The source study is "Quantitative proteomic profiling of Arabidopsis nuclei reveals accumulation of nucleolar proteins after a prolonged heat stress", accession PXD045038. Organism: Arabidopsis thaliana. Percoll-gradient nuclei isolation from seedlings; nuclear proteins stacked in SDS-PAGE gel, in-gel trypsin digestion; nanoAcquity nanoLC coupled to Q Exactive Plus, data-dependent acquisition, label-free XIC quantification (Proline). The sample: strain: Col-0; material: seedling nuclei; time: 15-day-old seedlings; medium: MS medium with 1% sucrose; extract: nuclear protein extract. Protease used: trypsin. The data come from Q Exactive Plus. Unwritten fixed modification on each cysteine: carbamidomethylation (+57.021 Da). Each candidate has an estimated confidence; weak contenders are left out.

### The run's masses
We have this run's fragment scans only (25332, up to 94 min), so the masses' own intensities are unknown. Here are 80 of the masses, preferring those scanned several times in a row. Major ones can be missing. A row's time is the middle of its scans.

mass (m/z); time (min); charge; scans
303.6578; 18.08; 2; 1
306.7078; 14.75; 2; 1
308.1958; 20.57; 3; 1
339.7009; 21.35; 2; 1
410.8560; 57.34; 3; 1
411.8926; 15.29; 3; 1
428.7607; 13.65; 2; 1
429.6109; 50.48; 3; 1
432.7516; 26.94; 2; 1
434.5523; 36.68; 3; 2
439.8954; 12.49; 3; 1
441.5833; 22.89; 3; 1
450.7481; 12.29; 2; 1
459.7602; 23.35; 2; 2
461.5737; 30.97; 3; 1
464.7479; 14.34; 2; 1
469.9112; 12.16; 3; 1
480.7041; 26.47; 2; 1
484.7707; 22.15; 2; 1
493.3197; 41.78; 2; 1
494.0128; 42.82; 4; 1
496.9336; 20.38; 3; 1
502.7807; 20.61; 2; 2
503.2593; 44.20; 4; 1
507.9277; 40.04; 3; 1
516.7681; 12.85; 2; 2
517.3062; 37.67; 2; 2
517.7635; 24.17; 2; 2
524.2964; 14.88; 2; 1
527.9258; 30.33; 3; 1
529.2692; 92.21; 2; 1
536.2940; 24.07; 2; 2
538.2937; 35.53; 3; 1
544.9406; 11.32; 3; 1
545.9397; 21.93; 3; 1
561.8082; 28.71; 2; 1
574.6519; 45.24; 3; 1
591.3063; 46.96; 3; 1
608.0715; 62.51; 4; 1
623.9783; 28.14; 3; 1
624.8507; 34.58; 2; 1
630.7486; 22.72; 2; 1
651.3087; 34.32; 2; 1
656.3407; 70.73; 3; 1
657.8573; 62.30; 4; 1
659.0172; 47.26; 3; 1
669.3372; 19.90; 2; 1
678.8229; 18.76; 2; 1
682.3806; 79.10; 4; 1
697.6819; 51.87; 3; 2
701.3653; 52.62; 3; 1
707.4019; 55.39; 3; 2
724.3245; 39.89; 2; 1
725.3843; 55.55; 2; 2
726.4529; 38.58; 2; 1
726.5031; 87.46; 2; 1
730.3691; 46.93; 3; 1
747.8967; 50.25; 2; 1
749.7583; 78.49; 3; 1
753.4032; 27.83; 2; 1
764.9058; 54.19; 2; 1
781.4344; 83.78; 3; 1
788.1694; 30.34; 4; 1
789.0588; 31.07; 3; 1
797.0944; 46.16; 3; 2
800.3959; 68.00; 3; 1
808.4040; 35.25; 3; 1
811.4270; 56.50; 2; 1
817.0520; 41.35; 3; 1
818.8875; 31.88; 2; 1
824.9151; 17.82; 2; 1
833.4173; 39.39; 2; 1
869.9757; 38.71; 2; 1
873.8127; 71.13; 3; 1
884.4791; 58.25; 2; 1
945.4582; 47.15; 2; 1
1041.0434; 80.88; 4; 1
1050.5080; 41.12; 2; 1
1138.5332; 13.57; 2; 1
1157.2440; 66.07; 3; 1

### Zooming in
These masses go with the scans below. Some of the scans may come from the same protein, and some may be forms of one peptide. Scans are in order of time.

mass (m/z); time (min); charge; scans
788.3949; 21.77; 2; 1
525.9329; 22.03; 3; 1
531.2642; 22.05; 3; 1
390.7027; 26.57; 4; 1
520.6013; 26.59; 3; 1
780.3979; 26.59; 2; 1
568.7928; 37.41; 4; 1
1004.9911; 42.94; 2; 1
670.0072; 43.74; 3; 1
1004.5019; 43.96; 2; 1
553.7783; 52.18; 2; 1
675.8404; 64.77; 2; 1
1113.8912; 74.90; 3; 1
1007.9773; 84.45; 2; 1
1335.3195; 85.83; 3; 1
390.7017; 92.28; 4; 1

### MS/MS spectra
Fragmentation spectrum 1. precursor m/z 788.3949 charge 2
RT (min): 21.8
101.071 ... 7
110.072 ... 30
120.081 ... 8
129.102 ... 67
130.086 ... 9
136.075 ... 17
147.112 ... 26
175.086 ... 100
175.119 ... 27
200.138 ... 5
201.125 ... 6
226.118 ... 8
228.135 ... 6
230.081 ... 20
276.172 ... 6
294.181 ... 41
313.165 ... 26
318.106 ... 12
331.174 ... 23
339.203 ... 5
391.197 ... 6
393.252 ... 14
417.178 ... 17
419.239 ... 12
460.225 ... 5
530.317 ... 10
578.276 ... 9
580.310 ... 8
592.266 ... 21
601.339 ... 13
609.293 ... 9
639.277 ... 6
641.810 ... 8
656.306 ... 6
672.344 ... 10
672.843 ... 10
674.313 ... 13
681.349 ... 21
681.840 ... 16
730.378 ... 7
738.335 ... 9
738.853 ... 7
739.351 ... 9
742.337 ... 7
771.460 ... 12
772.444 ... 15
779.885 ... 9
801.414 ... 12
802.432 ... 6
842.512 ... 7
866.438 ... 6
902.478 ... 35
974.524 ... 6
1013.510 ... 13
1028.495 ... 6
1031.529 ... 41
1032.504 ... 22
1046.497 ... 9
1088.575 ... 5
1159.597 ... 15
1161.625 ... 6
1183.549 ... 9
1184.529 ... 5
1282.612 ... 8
Peptide candidates:
1. VDW(+15.99)KETAEAHVFK | fairly confident
Labelled peaks:
- 110.07: immonium H
- 120.08: immonium F
- 129.10: y1-18
- 130.09: y1-17
- 147.11: y1
- 276.17: y2-18
- 294.18: y2
- 393.25: y3
- 417.18: b3
- 530.32: y4
- 580.31: y10^2
- 592.27: b10^2
- 601.34: y5
- 641.81: b11^2
- 656.31: b5-18
- 672.34: y11-18^2
- 672.84: y11-17^2
- 674.31: b5
- 681.35: y11^2
- 730.38: y6
- 738.85: y12^2
- 739.35: y12^2 isotope
- 779.89: precursor-17^2
- 801.41: y7
- 902.48: y8
- 1013.51: y9-18
- 1031.53: y9
- 1046.50: b9
- 1159.60: y10
- 1183.55: b10
- 1282.61: b11

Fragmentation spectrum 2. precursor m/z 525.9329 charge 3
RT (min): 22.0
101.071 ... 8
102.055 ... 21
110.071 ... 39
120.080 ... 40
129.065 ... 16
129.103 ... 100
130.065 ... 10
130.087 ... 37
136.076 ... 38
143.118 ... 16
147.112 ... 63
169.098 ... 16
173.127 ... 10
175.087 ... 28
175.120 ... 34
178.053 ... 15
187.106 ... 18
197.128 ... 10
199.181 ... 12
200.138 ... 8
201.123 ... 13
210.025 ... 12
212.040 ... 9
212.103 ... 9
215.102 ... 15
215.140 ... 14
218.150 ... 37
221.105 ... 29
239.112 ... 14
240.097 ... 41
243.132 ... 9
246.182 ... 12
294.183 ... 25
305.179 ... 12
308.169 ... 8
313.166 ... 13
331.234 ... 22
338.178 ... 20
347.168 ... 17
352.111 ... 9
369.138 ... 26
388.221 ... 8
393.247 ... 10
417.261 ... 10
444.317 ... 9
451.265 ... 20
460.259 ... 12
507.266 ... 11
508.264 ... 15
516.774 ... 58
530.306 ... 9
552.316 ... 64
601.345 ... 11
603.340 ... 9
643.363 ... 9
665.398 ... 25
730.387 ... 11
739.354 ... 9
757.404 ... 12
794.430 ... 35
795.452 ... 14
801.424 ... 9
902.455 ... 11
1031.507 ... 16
The same neutral mass as scan 1, in a different charge state and at about the same time. Recurring here: that scan's y1, y2, y3, y4, y5, y6, y7 and y9.
Peptide candidates:
1. VDW(+15.99)KETAEAHVFK | leaning
Labelled peaks:
- 102.06: immonium E
- 110.07: immonium H
- 120.08: immonium F
- 129.10: y1-18
- 130.09: y1-17
- 147.11: y1
- 187.11: a2
- 197.13: y3^2
- 215.10: b2
- 294.18: y2
- 308.17: int AHV
- 393.25: y3
- 530.31: y4
- 601.35: y5
- 730.39: y6
- 801.42: y7
- 1031.51: y9

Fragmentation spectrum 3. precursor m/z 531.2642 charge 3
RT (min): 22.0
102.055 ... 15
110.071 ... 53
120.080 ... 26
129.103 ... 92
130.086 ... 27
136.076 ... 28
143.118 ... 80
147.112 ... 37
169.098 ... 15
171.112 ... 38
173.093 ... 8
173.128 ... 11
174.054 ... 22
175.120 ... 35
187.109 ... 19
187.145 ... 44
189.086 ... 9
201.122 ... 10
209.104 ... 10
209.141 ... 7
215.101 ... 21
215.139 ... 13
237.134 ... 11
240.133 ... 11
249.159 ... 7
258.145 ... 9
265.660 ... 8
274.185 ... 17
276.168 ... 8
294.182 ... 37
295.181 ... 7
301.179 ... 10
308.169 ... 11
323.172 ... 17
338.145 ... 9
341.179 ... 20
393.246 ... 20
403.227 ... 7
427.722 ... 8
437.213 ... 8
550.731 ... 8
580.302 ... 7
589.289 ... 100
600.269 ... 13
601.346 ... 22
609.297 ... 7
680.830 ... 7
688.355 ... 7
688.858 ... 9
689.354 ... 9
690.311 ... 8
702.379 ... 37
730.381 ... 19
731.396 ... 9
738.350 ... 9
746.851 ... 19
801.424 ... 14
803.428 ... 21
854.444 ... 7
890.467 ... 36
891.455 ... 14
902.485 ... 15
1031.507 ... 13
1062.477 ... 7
Against scan 1, this peptide measures about 16.00 Da heavier. Shared peaks include that scan's y2, y3, y5, y6, y7, y8, y9 and y10^2. Shifted by that mass, divided by the ion's charge: that scan's b5 to 690.31, b9 to 1062.48, b10^2 to 600.27, y11^2 to 689.35, y12^2 to 746.85.
Peptide candidates:
1. VDW(+31.99)KETAEAHVFK | fairly confident
Labelled peaks:
- 102.06: immonium E
- 110.07: immonium H
- 120.08: immonium F
- 129.10: y1-18
- 130.09: y1-17
- 147.11: y1
- 187.11: a2
- 215.10: b2
- 265.66: y4^2
- 276.17: y2-18
- 294.18: y2
- 301.18: y5^2
- 308.17: int AHV
- 338.15: int EAH
- 393.25: y3
- 437.21: int EAHV
- 580.30: y10^2
- 600.27: b10^2
- 601.35: y5
- 680.83: y11-17^2
- 689.35: y11^2
- 690.31: b5
- 730.38: y6
- 738.35: y12-17^2
- 746.85: y12^2
- 801.42: y7
- 902.49: y8
- 1031.51: y9
- 1062.48: b9

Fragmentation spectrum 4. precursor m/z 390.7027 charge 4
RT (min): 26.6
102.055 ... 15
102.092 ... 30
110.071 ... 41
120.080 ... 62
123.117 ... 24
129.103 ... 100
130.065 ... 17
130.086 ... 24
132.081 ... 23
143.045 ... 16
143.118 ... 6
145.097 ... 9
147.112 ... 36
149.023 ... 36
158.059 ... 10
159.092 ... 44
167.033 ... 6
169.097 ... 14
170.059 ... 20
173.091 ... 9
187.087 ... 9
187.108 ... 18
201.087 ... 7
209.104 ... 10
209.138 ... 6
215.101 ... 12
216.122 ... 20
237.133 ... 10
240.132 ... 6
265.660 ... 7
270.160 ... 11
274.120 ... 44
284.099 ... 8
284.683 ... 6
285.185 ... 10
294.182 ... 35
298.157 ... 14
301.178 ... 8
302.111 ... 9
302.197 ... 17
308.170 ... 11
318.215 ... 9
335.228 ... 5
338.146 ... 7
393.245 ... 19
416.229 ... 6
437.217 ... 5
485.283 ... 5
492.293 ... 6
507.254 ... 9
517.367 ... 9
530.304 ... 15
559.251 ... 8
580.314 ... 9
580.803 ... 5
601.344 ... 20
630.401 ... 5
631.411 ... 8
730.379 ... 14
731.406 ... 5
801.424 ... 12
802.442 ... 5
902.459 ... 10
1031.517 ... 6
Against scan 1, this peptide measures about 15.99 Da lighter. Recurring here: that scan's y3, y4, y5, y6, y7, y8, y9 and y10^2.
Peptide candidates:
1. VDWKETAEAHVFK | confident
Labelled peaks:
- 102.06: immonium E
- 110.07: immonium H
- 120.08: immonium F
- 129.10: y1-18
- 130.09: y1-17
- 147.11: y1
- 159.09: immonium W
- 187.11: a2
- 215.10: b2
- 265.66: y4^2
- 294.18: y2
- 301.18: y5^2
- 308.17: int AHV
- 338.15: int EAH
- 393.25: y3
- 507.25: y9-18^2
- 530.30: y4
- 559.25: int DWKE
- 580.31: y10^2
- 601.34: y5
- 730.38: y6
- 801.42: y7
- 902.46: y8
- 1031.52: y9

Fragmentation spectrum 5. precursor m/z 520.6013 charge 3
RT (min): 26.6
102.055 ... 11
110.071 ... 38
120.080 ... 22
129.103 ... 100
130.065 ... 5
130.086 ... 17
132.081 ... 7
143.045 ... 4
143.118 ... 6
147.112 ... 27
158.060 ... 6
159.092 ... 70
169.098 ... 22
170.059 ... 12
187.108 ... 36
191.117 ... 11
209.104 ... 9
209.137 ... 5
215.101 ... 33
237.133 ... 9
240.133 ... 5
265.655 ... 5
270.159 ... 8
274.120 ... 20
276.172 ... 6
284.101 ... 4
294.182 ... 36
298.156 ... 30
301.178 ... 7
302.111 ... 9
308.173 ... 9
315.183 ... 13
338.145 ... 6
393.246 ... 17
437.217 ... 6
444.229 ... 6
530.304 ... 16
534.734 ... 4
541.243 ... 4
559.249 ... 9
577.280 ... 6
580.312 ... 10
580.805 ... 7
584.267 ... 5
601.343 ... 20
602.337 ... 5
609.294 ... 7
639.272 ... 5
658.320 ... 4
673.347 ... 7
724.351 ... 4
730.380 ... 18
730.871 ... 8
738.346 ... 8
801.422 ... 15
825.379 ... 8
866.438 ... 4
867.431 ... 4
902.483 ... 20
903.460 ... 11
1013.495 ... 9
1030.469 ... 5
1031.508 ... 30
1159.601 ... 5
The same neutral mass as scan 4, at another charge and at about the same time. Shared peaks include scan 4's y4, y4^2, y5, y5^2, y6, y7, y9 and y10^2.
Peptide candidates:
1. VDWKETAEAHVFK | confident
Labelled peaks:
- 102.06: immonium E
- 110.07: immonium H
- 120.08: immonium F
- 129.10: y1-18
- 130.09: y1-17
- 147.11: y1
- 159.09: immonium W
- 187.11: a2
- 209.10: int AH
- 209.14: int HV-28
- 215.10: b2
- 237.13: int HV
- 265.66: y4^2
- 294.18: y2
- 301.18: y5^2
- 302.11: int DW
- 338.15: int EAH
- 393.25: y3
- 530.30: y4
- 559.25: int DWKE
- 580.31: y10^2
- 584.27: b10^2
- 601.34: y5
- 658.32: b5
- 673.35: y11^2
- 730.38: y6
- 730.87: y12^2
- 801.42: y7
- 902.48: y8
- 1013.50: y9-18
- 1030.47: b9
- 1031.51: y9
- 1159.60: y10

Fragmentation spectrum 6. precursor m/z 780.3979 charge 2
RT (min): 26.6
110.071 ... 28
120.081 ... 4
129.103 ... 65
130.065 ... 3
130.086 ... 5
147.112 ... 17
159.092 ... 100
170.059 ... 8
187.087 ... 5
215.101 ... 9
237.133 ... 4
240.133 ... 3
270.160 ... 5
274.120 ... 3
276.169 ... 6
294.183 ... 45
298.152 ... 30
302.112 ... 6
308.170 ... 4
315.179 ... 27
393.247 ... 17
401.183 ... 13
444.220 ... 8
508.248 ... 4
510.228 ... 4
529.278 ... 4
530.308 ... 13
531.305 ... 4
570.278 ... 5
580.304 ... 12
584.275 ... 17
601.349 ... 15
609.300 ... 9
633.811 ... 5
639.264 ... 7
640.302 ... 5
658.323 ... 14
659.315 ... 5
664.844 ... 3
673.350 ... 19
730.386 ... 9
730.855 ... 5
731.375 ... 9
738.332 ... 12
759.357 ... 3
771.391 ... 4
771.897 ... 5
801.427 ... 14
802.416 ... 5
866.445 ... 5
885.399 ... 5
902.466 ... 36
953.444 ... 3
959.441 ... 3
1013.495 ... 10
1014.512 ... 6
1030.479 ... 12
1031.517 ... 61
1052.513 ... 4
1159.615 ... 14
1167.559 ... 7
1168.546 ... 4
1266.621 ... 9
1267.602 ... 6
Same neutral mass as scan 4, in a different charge state and at about the same time. The peaks in common include scan 4's y3, y4, y5, y6, y7, y8, y9 and y10^2.
Peptide candidates:
1. VDWKETAEAHVFK | confident
Labelled peaks:
- 110.07: immonium H
- 120.08: immonium F
- 129.10: y1-18
- 130.09: y1-17
- 147.11: y1
- 159.09: immonium W
- 215.10: b2
- 237.13: int HV
- 274.12: int DW-28
- 276.17: y2-18
- 294.18: y2
- 302.11: int DW
- 308.17: int AHV
- 315.18: int WK
- 393.25: y3
- 401.18: b3
- 529.28: b4
- 530.31: y4
- 580.30: y10^2
- 584.28: b10^2
- 601.35: y5
- 633.81: b11^2
- 640.30: b5-18
- 658.32: b5
- 664.84: y11-17^2
- 673.35: y11^2
- 730.39: y6
- 730.86: y12^2
- 731.38: a6
- 759.36: b6
- 771.39: precursor-18^2
- 771.90: precursor-17^2
- 801.43: y7
- 902.47: y8
- 959.44: b8
- 1013.50: y9-18
- 1030.48: b9
- 1031.52: y9
- 1159.62: y10
- 1167.56: b10
- 1266.62: b11

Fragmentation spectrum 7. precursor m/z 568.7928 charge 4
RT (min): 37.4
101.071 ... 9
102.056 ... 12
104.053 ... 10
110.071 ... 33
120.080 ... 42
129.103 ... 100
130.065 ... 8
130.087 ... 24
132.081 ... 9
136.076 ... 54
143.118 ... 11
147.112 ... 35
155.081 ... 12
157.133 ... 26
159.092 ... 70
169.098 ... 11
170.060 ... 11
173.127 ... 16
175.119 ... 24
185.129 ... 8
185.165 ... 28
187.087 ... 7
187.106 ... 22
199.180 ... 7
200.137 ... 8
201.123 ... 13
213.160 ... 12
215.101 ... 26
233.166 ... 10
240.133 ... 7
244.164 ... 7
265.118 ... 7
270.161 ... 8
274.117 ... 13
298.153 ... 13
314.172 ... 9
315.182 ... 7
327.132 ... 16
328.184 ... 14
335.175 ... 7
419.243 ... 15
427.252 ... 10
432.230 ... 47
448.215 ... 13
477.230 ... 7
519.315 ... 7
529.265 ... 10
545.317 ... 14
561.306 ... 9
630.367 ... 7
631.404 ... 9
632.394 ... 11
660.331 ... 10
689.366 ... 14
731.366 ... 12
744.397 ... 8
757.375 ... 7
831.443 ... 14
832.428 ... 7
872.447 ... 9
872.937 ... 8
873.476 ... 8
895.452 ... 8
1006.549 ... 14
Against scan 5, this peptide measures about 712.36 Da heavier. Recurring here: that scan's b2 and y1. Moved by the same mass: that scan's y2 to 1006.55 (y9 here).
Peptide candidates:
1. VDWKETAEAHVFKADLPGMK | fairly confident
Labelled peaks:
- 102.06: immonium E
- 104.05: immonium M
- 110.07: immonium H
- 120.08: immonium F
- 129.10: y1-18
- 130.09: y1-17
- 147.11: y1
- 159.09: immonium W
- 187.11: a2
- 215.10: b2
- 335.18: y3
- 432.23: y4
- 545.32: y5
- 660.33: y6
- 731.37: y7
- 872.45: y16^2
- 1006.55: y9

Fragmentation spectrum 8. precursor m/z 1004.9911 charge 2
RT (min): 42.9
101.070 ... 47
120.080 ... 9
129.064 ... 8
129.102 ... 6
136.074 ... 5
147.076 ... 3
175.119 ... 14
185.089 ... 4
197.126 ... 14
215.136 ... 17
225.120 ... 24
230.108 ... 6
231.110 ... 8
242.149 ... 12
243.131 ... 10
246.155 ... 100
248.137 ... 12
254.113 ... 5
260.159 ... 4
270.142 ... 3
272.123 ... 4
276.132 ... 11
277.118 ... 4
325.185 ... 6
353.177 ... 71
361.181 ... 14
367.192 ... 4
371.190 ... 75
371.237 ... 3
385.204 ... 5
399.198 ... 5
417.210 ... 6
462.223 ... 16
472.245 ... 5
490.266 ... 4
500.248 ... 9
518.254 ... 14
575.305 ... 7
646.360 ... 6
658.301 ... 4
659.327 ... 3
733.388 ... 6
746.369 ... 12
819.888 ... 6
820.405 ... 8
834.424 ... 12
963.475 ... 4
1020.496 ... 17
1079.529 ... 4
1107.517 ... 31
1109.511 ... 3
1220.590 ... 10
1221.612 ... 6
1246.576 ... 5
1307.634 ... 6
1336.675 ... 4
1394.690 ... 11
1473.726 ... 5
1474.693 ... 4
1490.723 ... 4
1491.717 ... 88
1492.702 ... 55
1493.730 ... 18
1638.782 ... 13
Peptide candidates:
1. ELQFPSSLSGETSAITN(+0.98)AR | confident
Labelled peaks:
- 101.07: immonium Q
- 120.08: immonium F
- 175.12: y1
- 185.09: int PS
- 215.14: a2
- 225.12: b2-18
- 242.15: int LQ
- 243.13: b2
- 246.16: y2
- 248.14: int QF-28
- 254.11: int PSS-18
- 272.12: int PSS
- 276.13: int QF
- 353.18: b3-18
- 361.18: y3
- 371.19: b3
- 385.20: int PSSL
- 462.22: y4
- 490.27: a4
- 500.25: b4-18
- 518.25: b4
- 575.31: y5
- 646.36: y6
- 733.39: y7
- 746.37: y15^2
- 819.89: y16^2
- 834.42: y8
- 963.48: y9
- 1020.50: y10
- 1107.52: y11
- 1220.59: y12
- 1307.63: y13
- 1394.69: y14
- 1473.73: y15-18
- 1474.69: y15-17
- 1491.72: y15
- 1638.78: y16

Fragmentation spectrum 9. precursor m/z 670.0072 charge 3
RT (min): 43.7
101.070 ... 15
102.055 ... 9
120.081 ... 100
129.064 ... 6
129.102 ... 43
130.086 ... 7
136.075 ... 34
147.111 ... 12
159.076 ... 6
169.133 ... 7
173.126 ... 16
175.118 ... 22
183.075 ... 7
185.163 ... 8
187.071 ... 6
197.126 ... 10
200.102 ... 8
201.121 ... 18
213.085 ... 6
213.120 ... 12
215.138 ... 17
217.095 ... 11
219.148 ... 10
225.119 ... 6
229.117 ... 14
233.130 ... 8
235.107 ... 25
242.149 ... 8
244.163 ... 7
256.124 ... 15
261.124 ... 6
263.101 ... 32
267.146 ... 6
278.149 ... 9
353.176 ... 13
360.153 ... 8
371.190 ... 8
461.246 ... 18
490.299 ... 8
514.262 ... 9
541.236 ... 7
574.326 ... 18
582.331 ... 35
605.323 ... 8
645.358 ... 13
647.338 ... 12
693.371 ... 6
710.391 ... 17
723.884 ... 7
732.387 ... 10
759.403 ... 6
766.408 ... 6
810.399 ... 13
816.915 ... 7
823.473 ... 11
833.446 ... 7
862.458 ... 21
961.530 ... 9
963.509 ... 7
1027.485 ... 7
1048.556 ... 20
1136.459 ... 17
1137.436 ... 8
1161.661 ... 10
Compared with scan 8, the neutral mass is about 0.97 Da lighter. The peaks in common include scan 8's b3 and y1. Shifted by that mass: that scan's y4 to 461.25, y5 to 574.33, y8 to 833.45.
Peptide candidates:
1. ELQFPSSLSGETSAITNAR | fairly confident
Labelled peaks:
- 101.07: immonium Q
- 102.06: a1
- 120.08: immonium F
- 175.12: y1
- 215.14: a2
- 225.12: b2-18
- 353.18: b3-18
- 371.19: b3
- 461.25: y4
- 574.33: y5
- 645.36: y6
- 732.39: y7
- 810.40: y16-18^2
- 833.45: y8

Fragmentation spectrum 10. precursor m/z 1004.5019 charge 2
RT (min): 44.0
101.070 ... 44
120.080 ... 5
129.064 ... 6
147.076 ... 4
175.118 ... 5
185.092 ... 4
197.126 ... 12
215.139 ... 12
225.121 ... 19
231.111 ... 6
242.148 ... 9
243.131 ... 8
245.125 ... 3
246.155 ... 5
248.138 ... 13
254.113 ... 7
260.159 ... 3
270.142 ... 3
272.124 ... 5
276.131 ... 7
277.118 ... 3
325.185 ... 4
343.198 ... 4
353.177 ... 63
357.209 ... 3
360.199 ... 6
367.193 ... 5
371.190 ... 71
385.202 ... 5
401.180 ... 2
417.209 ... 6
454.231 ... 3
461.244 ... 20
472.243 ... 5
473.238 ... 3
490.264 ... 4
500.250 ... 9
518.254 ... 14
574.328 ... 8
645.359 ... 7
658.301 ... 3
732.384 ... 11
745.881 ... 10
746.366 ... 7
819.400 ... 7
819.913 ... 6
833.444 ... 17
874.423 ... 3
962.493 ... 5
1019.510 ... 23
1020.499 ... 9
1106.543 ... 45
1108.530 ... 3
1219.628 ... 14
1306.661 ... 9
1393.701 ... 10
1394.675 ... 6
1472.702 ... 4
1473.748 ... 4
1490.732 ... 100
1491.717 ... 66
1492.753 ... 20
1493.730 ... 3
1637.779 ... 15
Same neutral mass as scan 9, at another charge and at about the same time. Recurring here: that scan's b3, y1, y4, y5, y6 and y8.
Peptide candidates:
1. ELQFPSSLSGETSAITNAR | confident
Labelled peaks:
- 101.07: immonium Q
- 120.08: immonium F
- 175.12: y1
- 185.09: int PS
- 215.14: a2
- 225.12: b2-18
- 242.15: int LQ
- 243.13: b2
- 246.16: y2
- 248.14: int QF-28
- 254.11: int PSS-18
- 272.12: int PSS
- 276.13: int QF
- 343.20: a3
- 353.18: b3-18
- 360.20: y3
- 371.19: b3
- 461.24: y4
- 473.24: y9-17^2
- 490.26: a4
- 500.25: b4-18
- 518.25: b4
- 574.33: y5
- 645.36: y6
- 745.88: y15^2
- 819.40: y16^2
- 833.44: y8
- 874.42: y17-18^2
- 962.49: y9
- 1019.51: y10
- 1106.54: y11
- 1219.63: y12
- 1306.66: y13
- 1393.70: y14
- 1490.73: y15

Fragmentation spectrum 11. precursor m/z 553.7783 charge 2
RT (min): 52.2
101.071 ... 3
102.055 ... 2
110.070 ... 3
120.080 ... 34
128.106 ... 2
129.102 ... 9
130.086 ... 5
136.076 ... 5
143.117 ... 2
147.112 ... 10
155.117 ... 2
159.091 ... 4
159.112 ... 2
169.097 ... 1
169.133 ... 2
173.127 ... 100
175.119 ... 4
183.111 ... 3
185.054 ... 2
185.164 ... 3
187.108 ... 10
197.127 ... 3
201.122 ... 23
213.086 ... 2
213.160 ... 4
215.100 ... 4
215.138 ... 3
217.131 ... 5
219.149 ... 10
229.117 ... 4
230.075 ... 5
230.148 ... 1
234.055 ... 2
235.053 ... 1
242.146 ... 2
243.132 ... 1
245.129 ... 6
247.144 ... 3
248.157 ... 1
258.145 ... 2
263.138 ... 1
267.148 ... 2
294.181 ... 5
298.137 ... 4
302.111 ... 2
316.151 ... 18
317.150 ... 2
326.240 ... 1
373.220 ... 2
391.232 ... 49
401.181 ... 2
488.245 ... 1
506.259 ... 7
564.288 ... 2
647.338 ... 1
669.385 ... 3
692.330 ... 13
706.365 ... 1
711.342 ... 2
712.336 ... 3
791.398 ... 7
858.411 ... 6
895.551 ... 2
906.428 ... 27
Peptide candidates:
1. SLDVWDPFK | confident
Labelled peaks:
- 120.08: immonium F
- 129.10: y1-18
- 130.09: y1-17
- 147.11: y1
- 159.09: immonium W
- 173.13: a2
- 183.11: b2-18
- 187.11: int DV-28
- 201.12: b2
- 213.09: int DP
- 215.10: int DV
- 229.12: int LD
- 294.18: y2
- 298.14: b3-18
- 302.11: int WD
- 316.15: b3
- 373.22: y3-18
- 391.23: y3
- 401.18: int DVW
- 488.25: y4-18
- 506.26: y4
- 692.33: y5
- 791.40: y6
- 906.43: y7

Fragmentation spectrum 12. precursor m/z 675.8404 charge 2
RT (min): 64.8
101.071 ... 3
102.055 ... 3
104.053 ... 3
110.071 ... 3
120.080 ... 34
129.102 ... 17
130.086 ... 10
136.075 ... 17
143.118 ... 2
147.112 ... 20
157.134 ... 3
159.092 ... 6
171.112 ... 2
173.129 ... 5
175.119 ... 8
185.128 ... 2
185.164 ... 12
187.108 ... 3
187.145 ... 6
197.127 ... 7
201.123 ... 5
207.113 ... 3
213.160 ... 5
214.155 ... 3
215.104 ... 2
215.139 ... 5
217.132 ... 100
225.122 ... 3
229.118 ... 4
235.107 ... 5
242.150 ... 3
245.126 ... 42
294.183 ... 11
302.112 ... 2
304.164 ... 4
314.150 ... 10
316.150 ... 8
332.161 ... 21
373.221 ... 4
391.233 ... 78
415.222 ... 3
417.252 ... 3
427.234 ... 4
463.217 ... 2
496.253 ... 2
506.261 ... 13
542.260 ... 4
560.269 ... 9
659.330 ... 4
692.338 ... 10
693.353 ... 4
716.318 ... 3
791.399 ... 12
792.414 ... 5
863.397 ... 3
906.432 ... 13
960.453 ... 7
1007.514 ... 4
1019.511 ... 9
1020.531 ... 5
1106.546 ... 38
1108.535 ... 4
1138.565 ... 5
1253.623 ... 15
Compared with scan 11, this peptide measures about 244.12 Da heavier. Recurring here: scan 11's y1, y2, y3, y4, y5, y6 and y7. Shifted by that mass: that scan's b3 to 560.27 (b5 here).
Peptide candidates:
1. PFSLDVWDPFK | confident
Labelled peaks:
- 120.08: immonium F
- 129.10: y1-18
- 130.09: y1-17
- 147.11: y1
- 159.09: immonium W
- 173.13: int SL-28
- 187.11: int DV-28
- 201.12: int SL
- 207.11: int FS-28
- 215.10: int DV
- 217.13: a2
- 229.12: int LD
- 235.11: int FS
- 245.13: b2
- 294.18: y2
- 302.11: int WD
- 304.16: a3
- 314.15: b3-18
- 316.15: int SLD
- 332.16: b3
- 373.22: y3-18
- 391.23: y3
- 427.23: b4-18
- 463.22: int FSLD
- 506.26: y4
- 542.26: b5-18
- 560.27: b5
- 659.33: b6
- 692.34: y5
- 791.40: y6
- 906.43: y7
- 960.45: b8
- 1019.51: y8
- 1106.55: y9
- 1253.62: y10

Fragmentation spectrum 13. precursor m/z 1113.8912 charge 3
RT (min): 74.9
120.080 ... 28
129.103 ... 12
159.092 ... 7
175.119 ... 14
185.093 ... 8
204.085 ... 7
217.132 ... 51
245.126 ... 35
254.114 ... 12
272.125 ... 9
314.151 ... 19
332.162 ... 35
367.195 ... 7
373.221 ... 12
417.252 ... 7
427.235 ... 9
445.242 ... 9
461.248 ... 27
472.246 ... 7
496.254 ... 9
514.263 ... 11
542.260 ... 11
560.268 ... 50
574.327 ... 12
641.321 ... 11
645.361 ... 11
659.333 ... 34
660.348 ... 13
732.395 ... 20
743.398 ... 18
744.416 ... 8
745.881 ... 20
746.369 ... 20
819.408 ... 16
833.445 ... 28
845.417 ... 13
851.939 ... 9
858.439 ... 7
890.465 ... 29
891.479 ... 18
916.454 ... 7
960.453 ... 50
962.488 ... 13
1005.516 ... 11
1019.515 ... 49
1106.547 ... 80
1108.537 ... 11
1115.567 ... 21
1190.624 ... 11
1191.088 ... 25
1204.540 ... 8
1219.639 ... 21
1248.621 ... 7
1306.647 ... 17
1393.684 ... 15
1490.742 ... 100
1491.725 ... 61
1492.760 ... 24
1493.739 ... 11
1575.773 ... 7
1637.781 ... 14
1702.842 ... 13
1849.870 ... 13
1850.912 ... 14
Against scan 9, this peptide measures about 1331.65 Da heavier. Recurring here: that scan's y1, y4, y5, y6, y7 and y8. Moved by the same mass: that scan's b3 to 1702.84 (b14 here).
Peptide candidates:
1. PFSLDVWDPFKELQFPSSLSGETSAITNAR | confident
Labelled peaks:
- 120.08: immonium F
- 159.09: immonium W
- 175.12: y1
- 185.09: int PS
- 217.13: a2
- 245.13: b2
- 254.11: int PSS-18
- 272.13: int PSS
- 314.15: b3-18
- 332.16: b3
- 373.22: int PFK
- 427.24: b4-18
- 445.24: b4
- 461.25: y4
- 514.26: int LDVW
- 542.26: b5-18
- 560.27: b5
- 574.33: y5
- 641.32: b6-18
- 645.36: y6
- 659.33: b6
- 732.40: y7
- 745.88: y15^2
- 819.41: y16^2
- 833.45: y8
- 845.42: b7
- 851.94: b14^2
- 916.45: b15-18^2
- 960.45: b8
- 962.49: y9
- 1019.52: y10
- 1106.55: y11
- 1108.54: b19-18^2
- 1190.62: y22^2
- 1219.64: y12
- 1306.65: y13
- 1393.68: y14
- 1490.74: y15
- 1637.78: y16
- 1702.84: b14

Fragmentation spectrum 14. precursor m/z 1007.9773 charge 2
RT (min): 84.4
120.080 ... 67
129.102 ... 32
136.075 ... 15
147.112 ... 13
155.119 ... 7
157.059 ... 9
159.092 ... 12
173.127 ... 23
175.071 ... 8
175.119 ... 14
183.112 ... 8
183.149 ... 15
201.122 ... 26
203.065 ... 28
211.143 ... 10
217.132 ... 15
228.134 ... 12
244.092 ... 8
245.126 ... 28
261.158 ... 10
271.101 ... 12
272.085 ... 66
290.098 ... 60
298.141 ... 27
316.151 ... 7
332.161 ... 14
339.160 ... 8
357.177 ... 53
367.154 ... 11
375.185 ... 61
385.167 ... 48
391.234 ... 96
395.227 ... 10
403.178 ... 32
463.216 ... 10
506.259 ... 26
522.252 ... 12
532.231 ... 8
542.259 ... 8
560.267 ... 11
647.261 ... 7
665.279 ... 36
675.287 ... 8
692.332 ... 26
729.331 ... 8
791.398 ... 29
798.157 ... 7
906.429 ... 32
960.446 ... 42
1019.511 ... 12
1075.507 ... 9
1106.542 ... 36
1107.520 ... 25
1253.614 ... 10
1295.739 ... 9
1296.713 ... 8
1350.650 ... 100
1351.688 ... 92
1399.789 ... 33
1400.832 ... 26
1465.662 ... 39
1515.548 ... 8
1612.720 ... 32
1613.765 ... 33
Compared with scan 12, this peptide measures about 664.27 Da heavier. The peaks in common include that scan's y3, y4, y5, y6, y7, y8, y9 and y10.
Peptide candidates:
1. SN(+0.98)SIFDPFSLDVWDPFK | confident
Labelled peaks:
- 120.08: immonium F
- 129.10: y1-18
- 147.11: y1
- 159.09: immonium W
- 173.13: int SI-28
- 175.07: a2
- 183.11: int SI-18
- 201.12: int SI
- 203.07: b2
- 217.13: int PF-28
- 245.13: int PF
- 261.16: int IF
- 272.09: b3-18
- 290.10: b3
- 332.16: int PFS
- 375.19: a4
- 385.17: b4-18
- 391.23: y3
- 403.18: b4
- 463.22: int N(+0.98)SIF
- 506.26: y4
- 532.23: b5-18
- 560.27: int PFSLD
- 647.26: b6-18
- 665.28: b6
- 692.33: y5
- 791.40: y6
- 906.43: y7
- 1019.51: y8
- 1106.54: y9
- 1253.61: y10
- 1350.65: y11

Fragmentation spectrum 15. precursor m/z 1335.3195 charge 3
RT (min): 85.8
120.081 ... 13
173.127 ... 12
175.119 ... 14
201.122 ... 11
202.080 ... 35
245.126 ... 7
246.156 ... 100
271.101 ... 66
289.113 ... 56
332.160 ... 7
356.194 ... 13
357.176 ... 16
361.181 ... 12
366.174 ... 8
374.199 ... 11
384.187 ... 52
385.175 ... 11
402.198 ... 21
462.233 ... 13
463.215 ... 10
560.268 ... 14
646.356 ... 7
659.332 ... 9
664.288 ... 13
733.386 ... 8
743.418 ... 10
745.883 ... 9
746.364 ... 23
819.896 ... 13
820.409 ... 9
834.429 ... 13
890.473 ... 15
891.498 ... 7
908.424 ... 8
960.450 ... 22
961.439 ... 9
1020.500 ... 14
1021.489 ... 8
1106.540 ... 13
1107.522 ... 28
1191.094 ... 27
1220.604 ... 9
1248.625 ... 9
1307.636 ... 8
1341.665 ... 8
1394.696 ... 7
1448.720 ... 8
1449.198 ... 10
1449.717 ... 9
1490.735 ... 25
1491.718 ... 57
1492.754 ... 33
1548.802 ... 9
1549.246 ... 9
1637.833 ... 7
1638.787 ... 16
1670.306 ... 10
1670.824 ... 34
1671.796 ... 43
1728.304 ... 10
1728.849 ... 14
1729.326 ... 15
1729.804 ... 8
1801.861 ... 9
Compared with scan 8, the neutral mass is about 1994.97 Da heavier. Shared peaks include that scan's y11, y12, y13, y14, y15, y15^2, y16 and y16^2.
Peptide candidates:
1. SNSIFDPFSLDVWDPFKELQFPSSLSGETSAITN(+0.98)AR | confident
Labelled peaks:
- 120.08: immonium F
- 173.13: int SI-28
- 175.12: y1
- 201.12: int SI
- 202.08: b2
- 245.13: int PF
- 246.16: y2
- 271.10: b3-18
- 289.11: b3
- 332.16: int PFS
- 361.18: y3
- 374.20: a4
- 384.19: b4-18
- 385.18: b4-17
- 402.20: b4
- 462.23: y4
- 463.22: int SIFD
- 560.27: int PFSLD
- 646.36: y6
- 659.33: int PFSLDV
- 664.29: b6
- 733.39: y7
- 746.36: y15^2
- 819.90: y16^2
- 834.43: y8
- 908.42: b8
- 1020.50: y10
- 1107.52: y11
- 1191.09: y22^2
- 1220.60: y12
- 1248.63: y23^2
- 1307.64: y13
- 1341.67: y24^2
- 1394.70: y14
- 1448.72: y26^2
- 1449.20: b25^2
- 1491.72: y15
- 1638.79: y16
- 1670.82: y30^2
- 1728.30: y31^2
- 1801.86: y32^2

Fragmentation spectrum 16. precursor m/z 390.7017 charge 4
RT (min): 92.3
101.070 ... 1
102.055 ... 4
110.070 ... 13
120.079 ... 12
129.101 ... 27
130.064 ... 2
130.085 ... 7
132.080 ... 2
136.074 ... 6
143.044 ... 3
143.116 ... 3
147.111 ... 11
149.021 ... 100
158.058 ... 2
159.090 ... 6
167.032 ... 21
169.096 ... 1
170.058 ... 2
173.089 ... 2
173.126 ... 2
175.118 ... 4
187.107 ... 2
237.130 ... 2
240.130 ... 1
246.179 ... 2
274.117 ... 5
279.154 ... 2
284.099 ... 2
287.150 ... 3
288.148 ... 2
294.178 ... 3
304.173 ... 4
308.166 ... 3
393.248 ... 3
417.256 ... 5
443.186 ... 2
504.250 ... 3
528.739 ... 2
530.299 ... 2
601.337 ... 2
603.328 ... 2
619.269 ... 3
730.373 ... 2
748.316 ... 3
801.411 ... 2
The same neutral mass as scan 6, at another charge, but 66 min later. The peaks in common include scan 6's y1, y2, y3, y4, y5, y6 and y7.
Peptide candidates:
1. VDWKETAEAHVFK | confident
Labelled peaks:
- 102.06: immonium E
- 110.07: immonium H
- 120.08: immonium F
- 129.10: y1-18
- 130.09: y1-17
- 147.11: y1
- 159.09: immonium W
- 187.11: a2
- 294.18: y2
- 308.17: int AHV
- 393.25: y3
- 530.30: y4
- 601.34: y5
- 730.37: y6
- 801.41: y7

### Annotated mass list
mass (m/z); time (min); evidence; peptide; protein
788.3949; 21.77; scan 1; VDW(+15.99)KETAEAHVFK; HSP17.8 (or a close relative)
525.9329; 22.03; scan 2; VDW(+15.99)KETAEAHVFK (uncertain); HSP17.8 (or a close relative), if the peptide is right
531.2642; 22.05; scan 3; VDW(+31.99)KETAEAHVFK; HSP17.8 (or a close relative)
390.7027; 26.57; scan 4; VDWKETAEAHVFK; HSP17.8 (or a close relative)
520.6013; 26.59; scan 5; VDWKETAEAHVFK; HSP17.8 (or a close relative)
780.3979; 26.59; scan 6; VDWKETAEAHVFK; HSP17.8 (or a close relative)
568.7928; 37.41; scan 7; VDWKETAEAHVFKADLPGMK; HSP17.8 (or a close relative)
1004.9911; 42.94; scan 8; ELQFPSSLSGETSAITN(+0.98)AR; HSP17.8
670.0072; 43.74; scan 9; ELQFPSSLSGETSAITNAR; HSP17.8
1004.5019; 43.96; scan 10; ELQFPSSLSGETSAITNAR; HSP17.8
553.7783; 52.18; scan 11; SLDVWDPFK; HSP17.8 (or a close relative)
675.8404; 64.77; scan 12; PFSLDVWDPFK; HSP17.8 (or a close relative)
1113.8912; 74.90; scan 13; PFSLDVWDPFKELQFPSSLSGETSAITNAR; HSP17.8
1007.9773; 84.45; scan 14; SN(+0.98)SIFDPFSLDVWDPFK; HSP17.8
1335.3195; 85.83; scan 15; SNSIFDPFSLDVWDPFKELQFPSSLSGETSAITN(+0.98)AR; HSP17.8
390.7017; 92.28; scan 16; VDWKETAEAHVFK; HSP17.8 (or a close relative)

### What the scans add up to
- Scans 1, 3, 4, 5, 6, 7, 8, 9, 10, 11, 12, 13, 14, 15 and 16: 8 peptides of 17.8 kDa class I heat shock protein (HSP17.8, Q9LNW0). These scans cover residues 14-69 of its 157 residues. 4 of the peptides could also come from a close relative. Scan 2 may belong here too.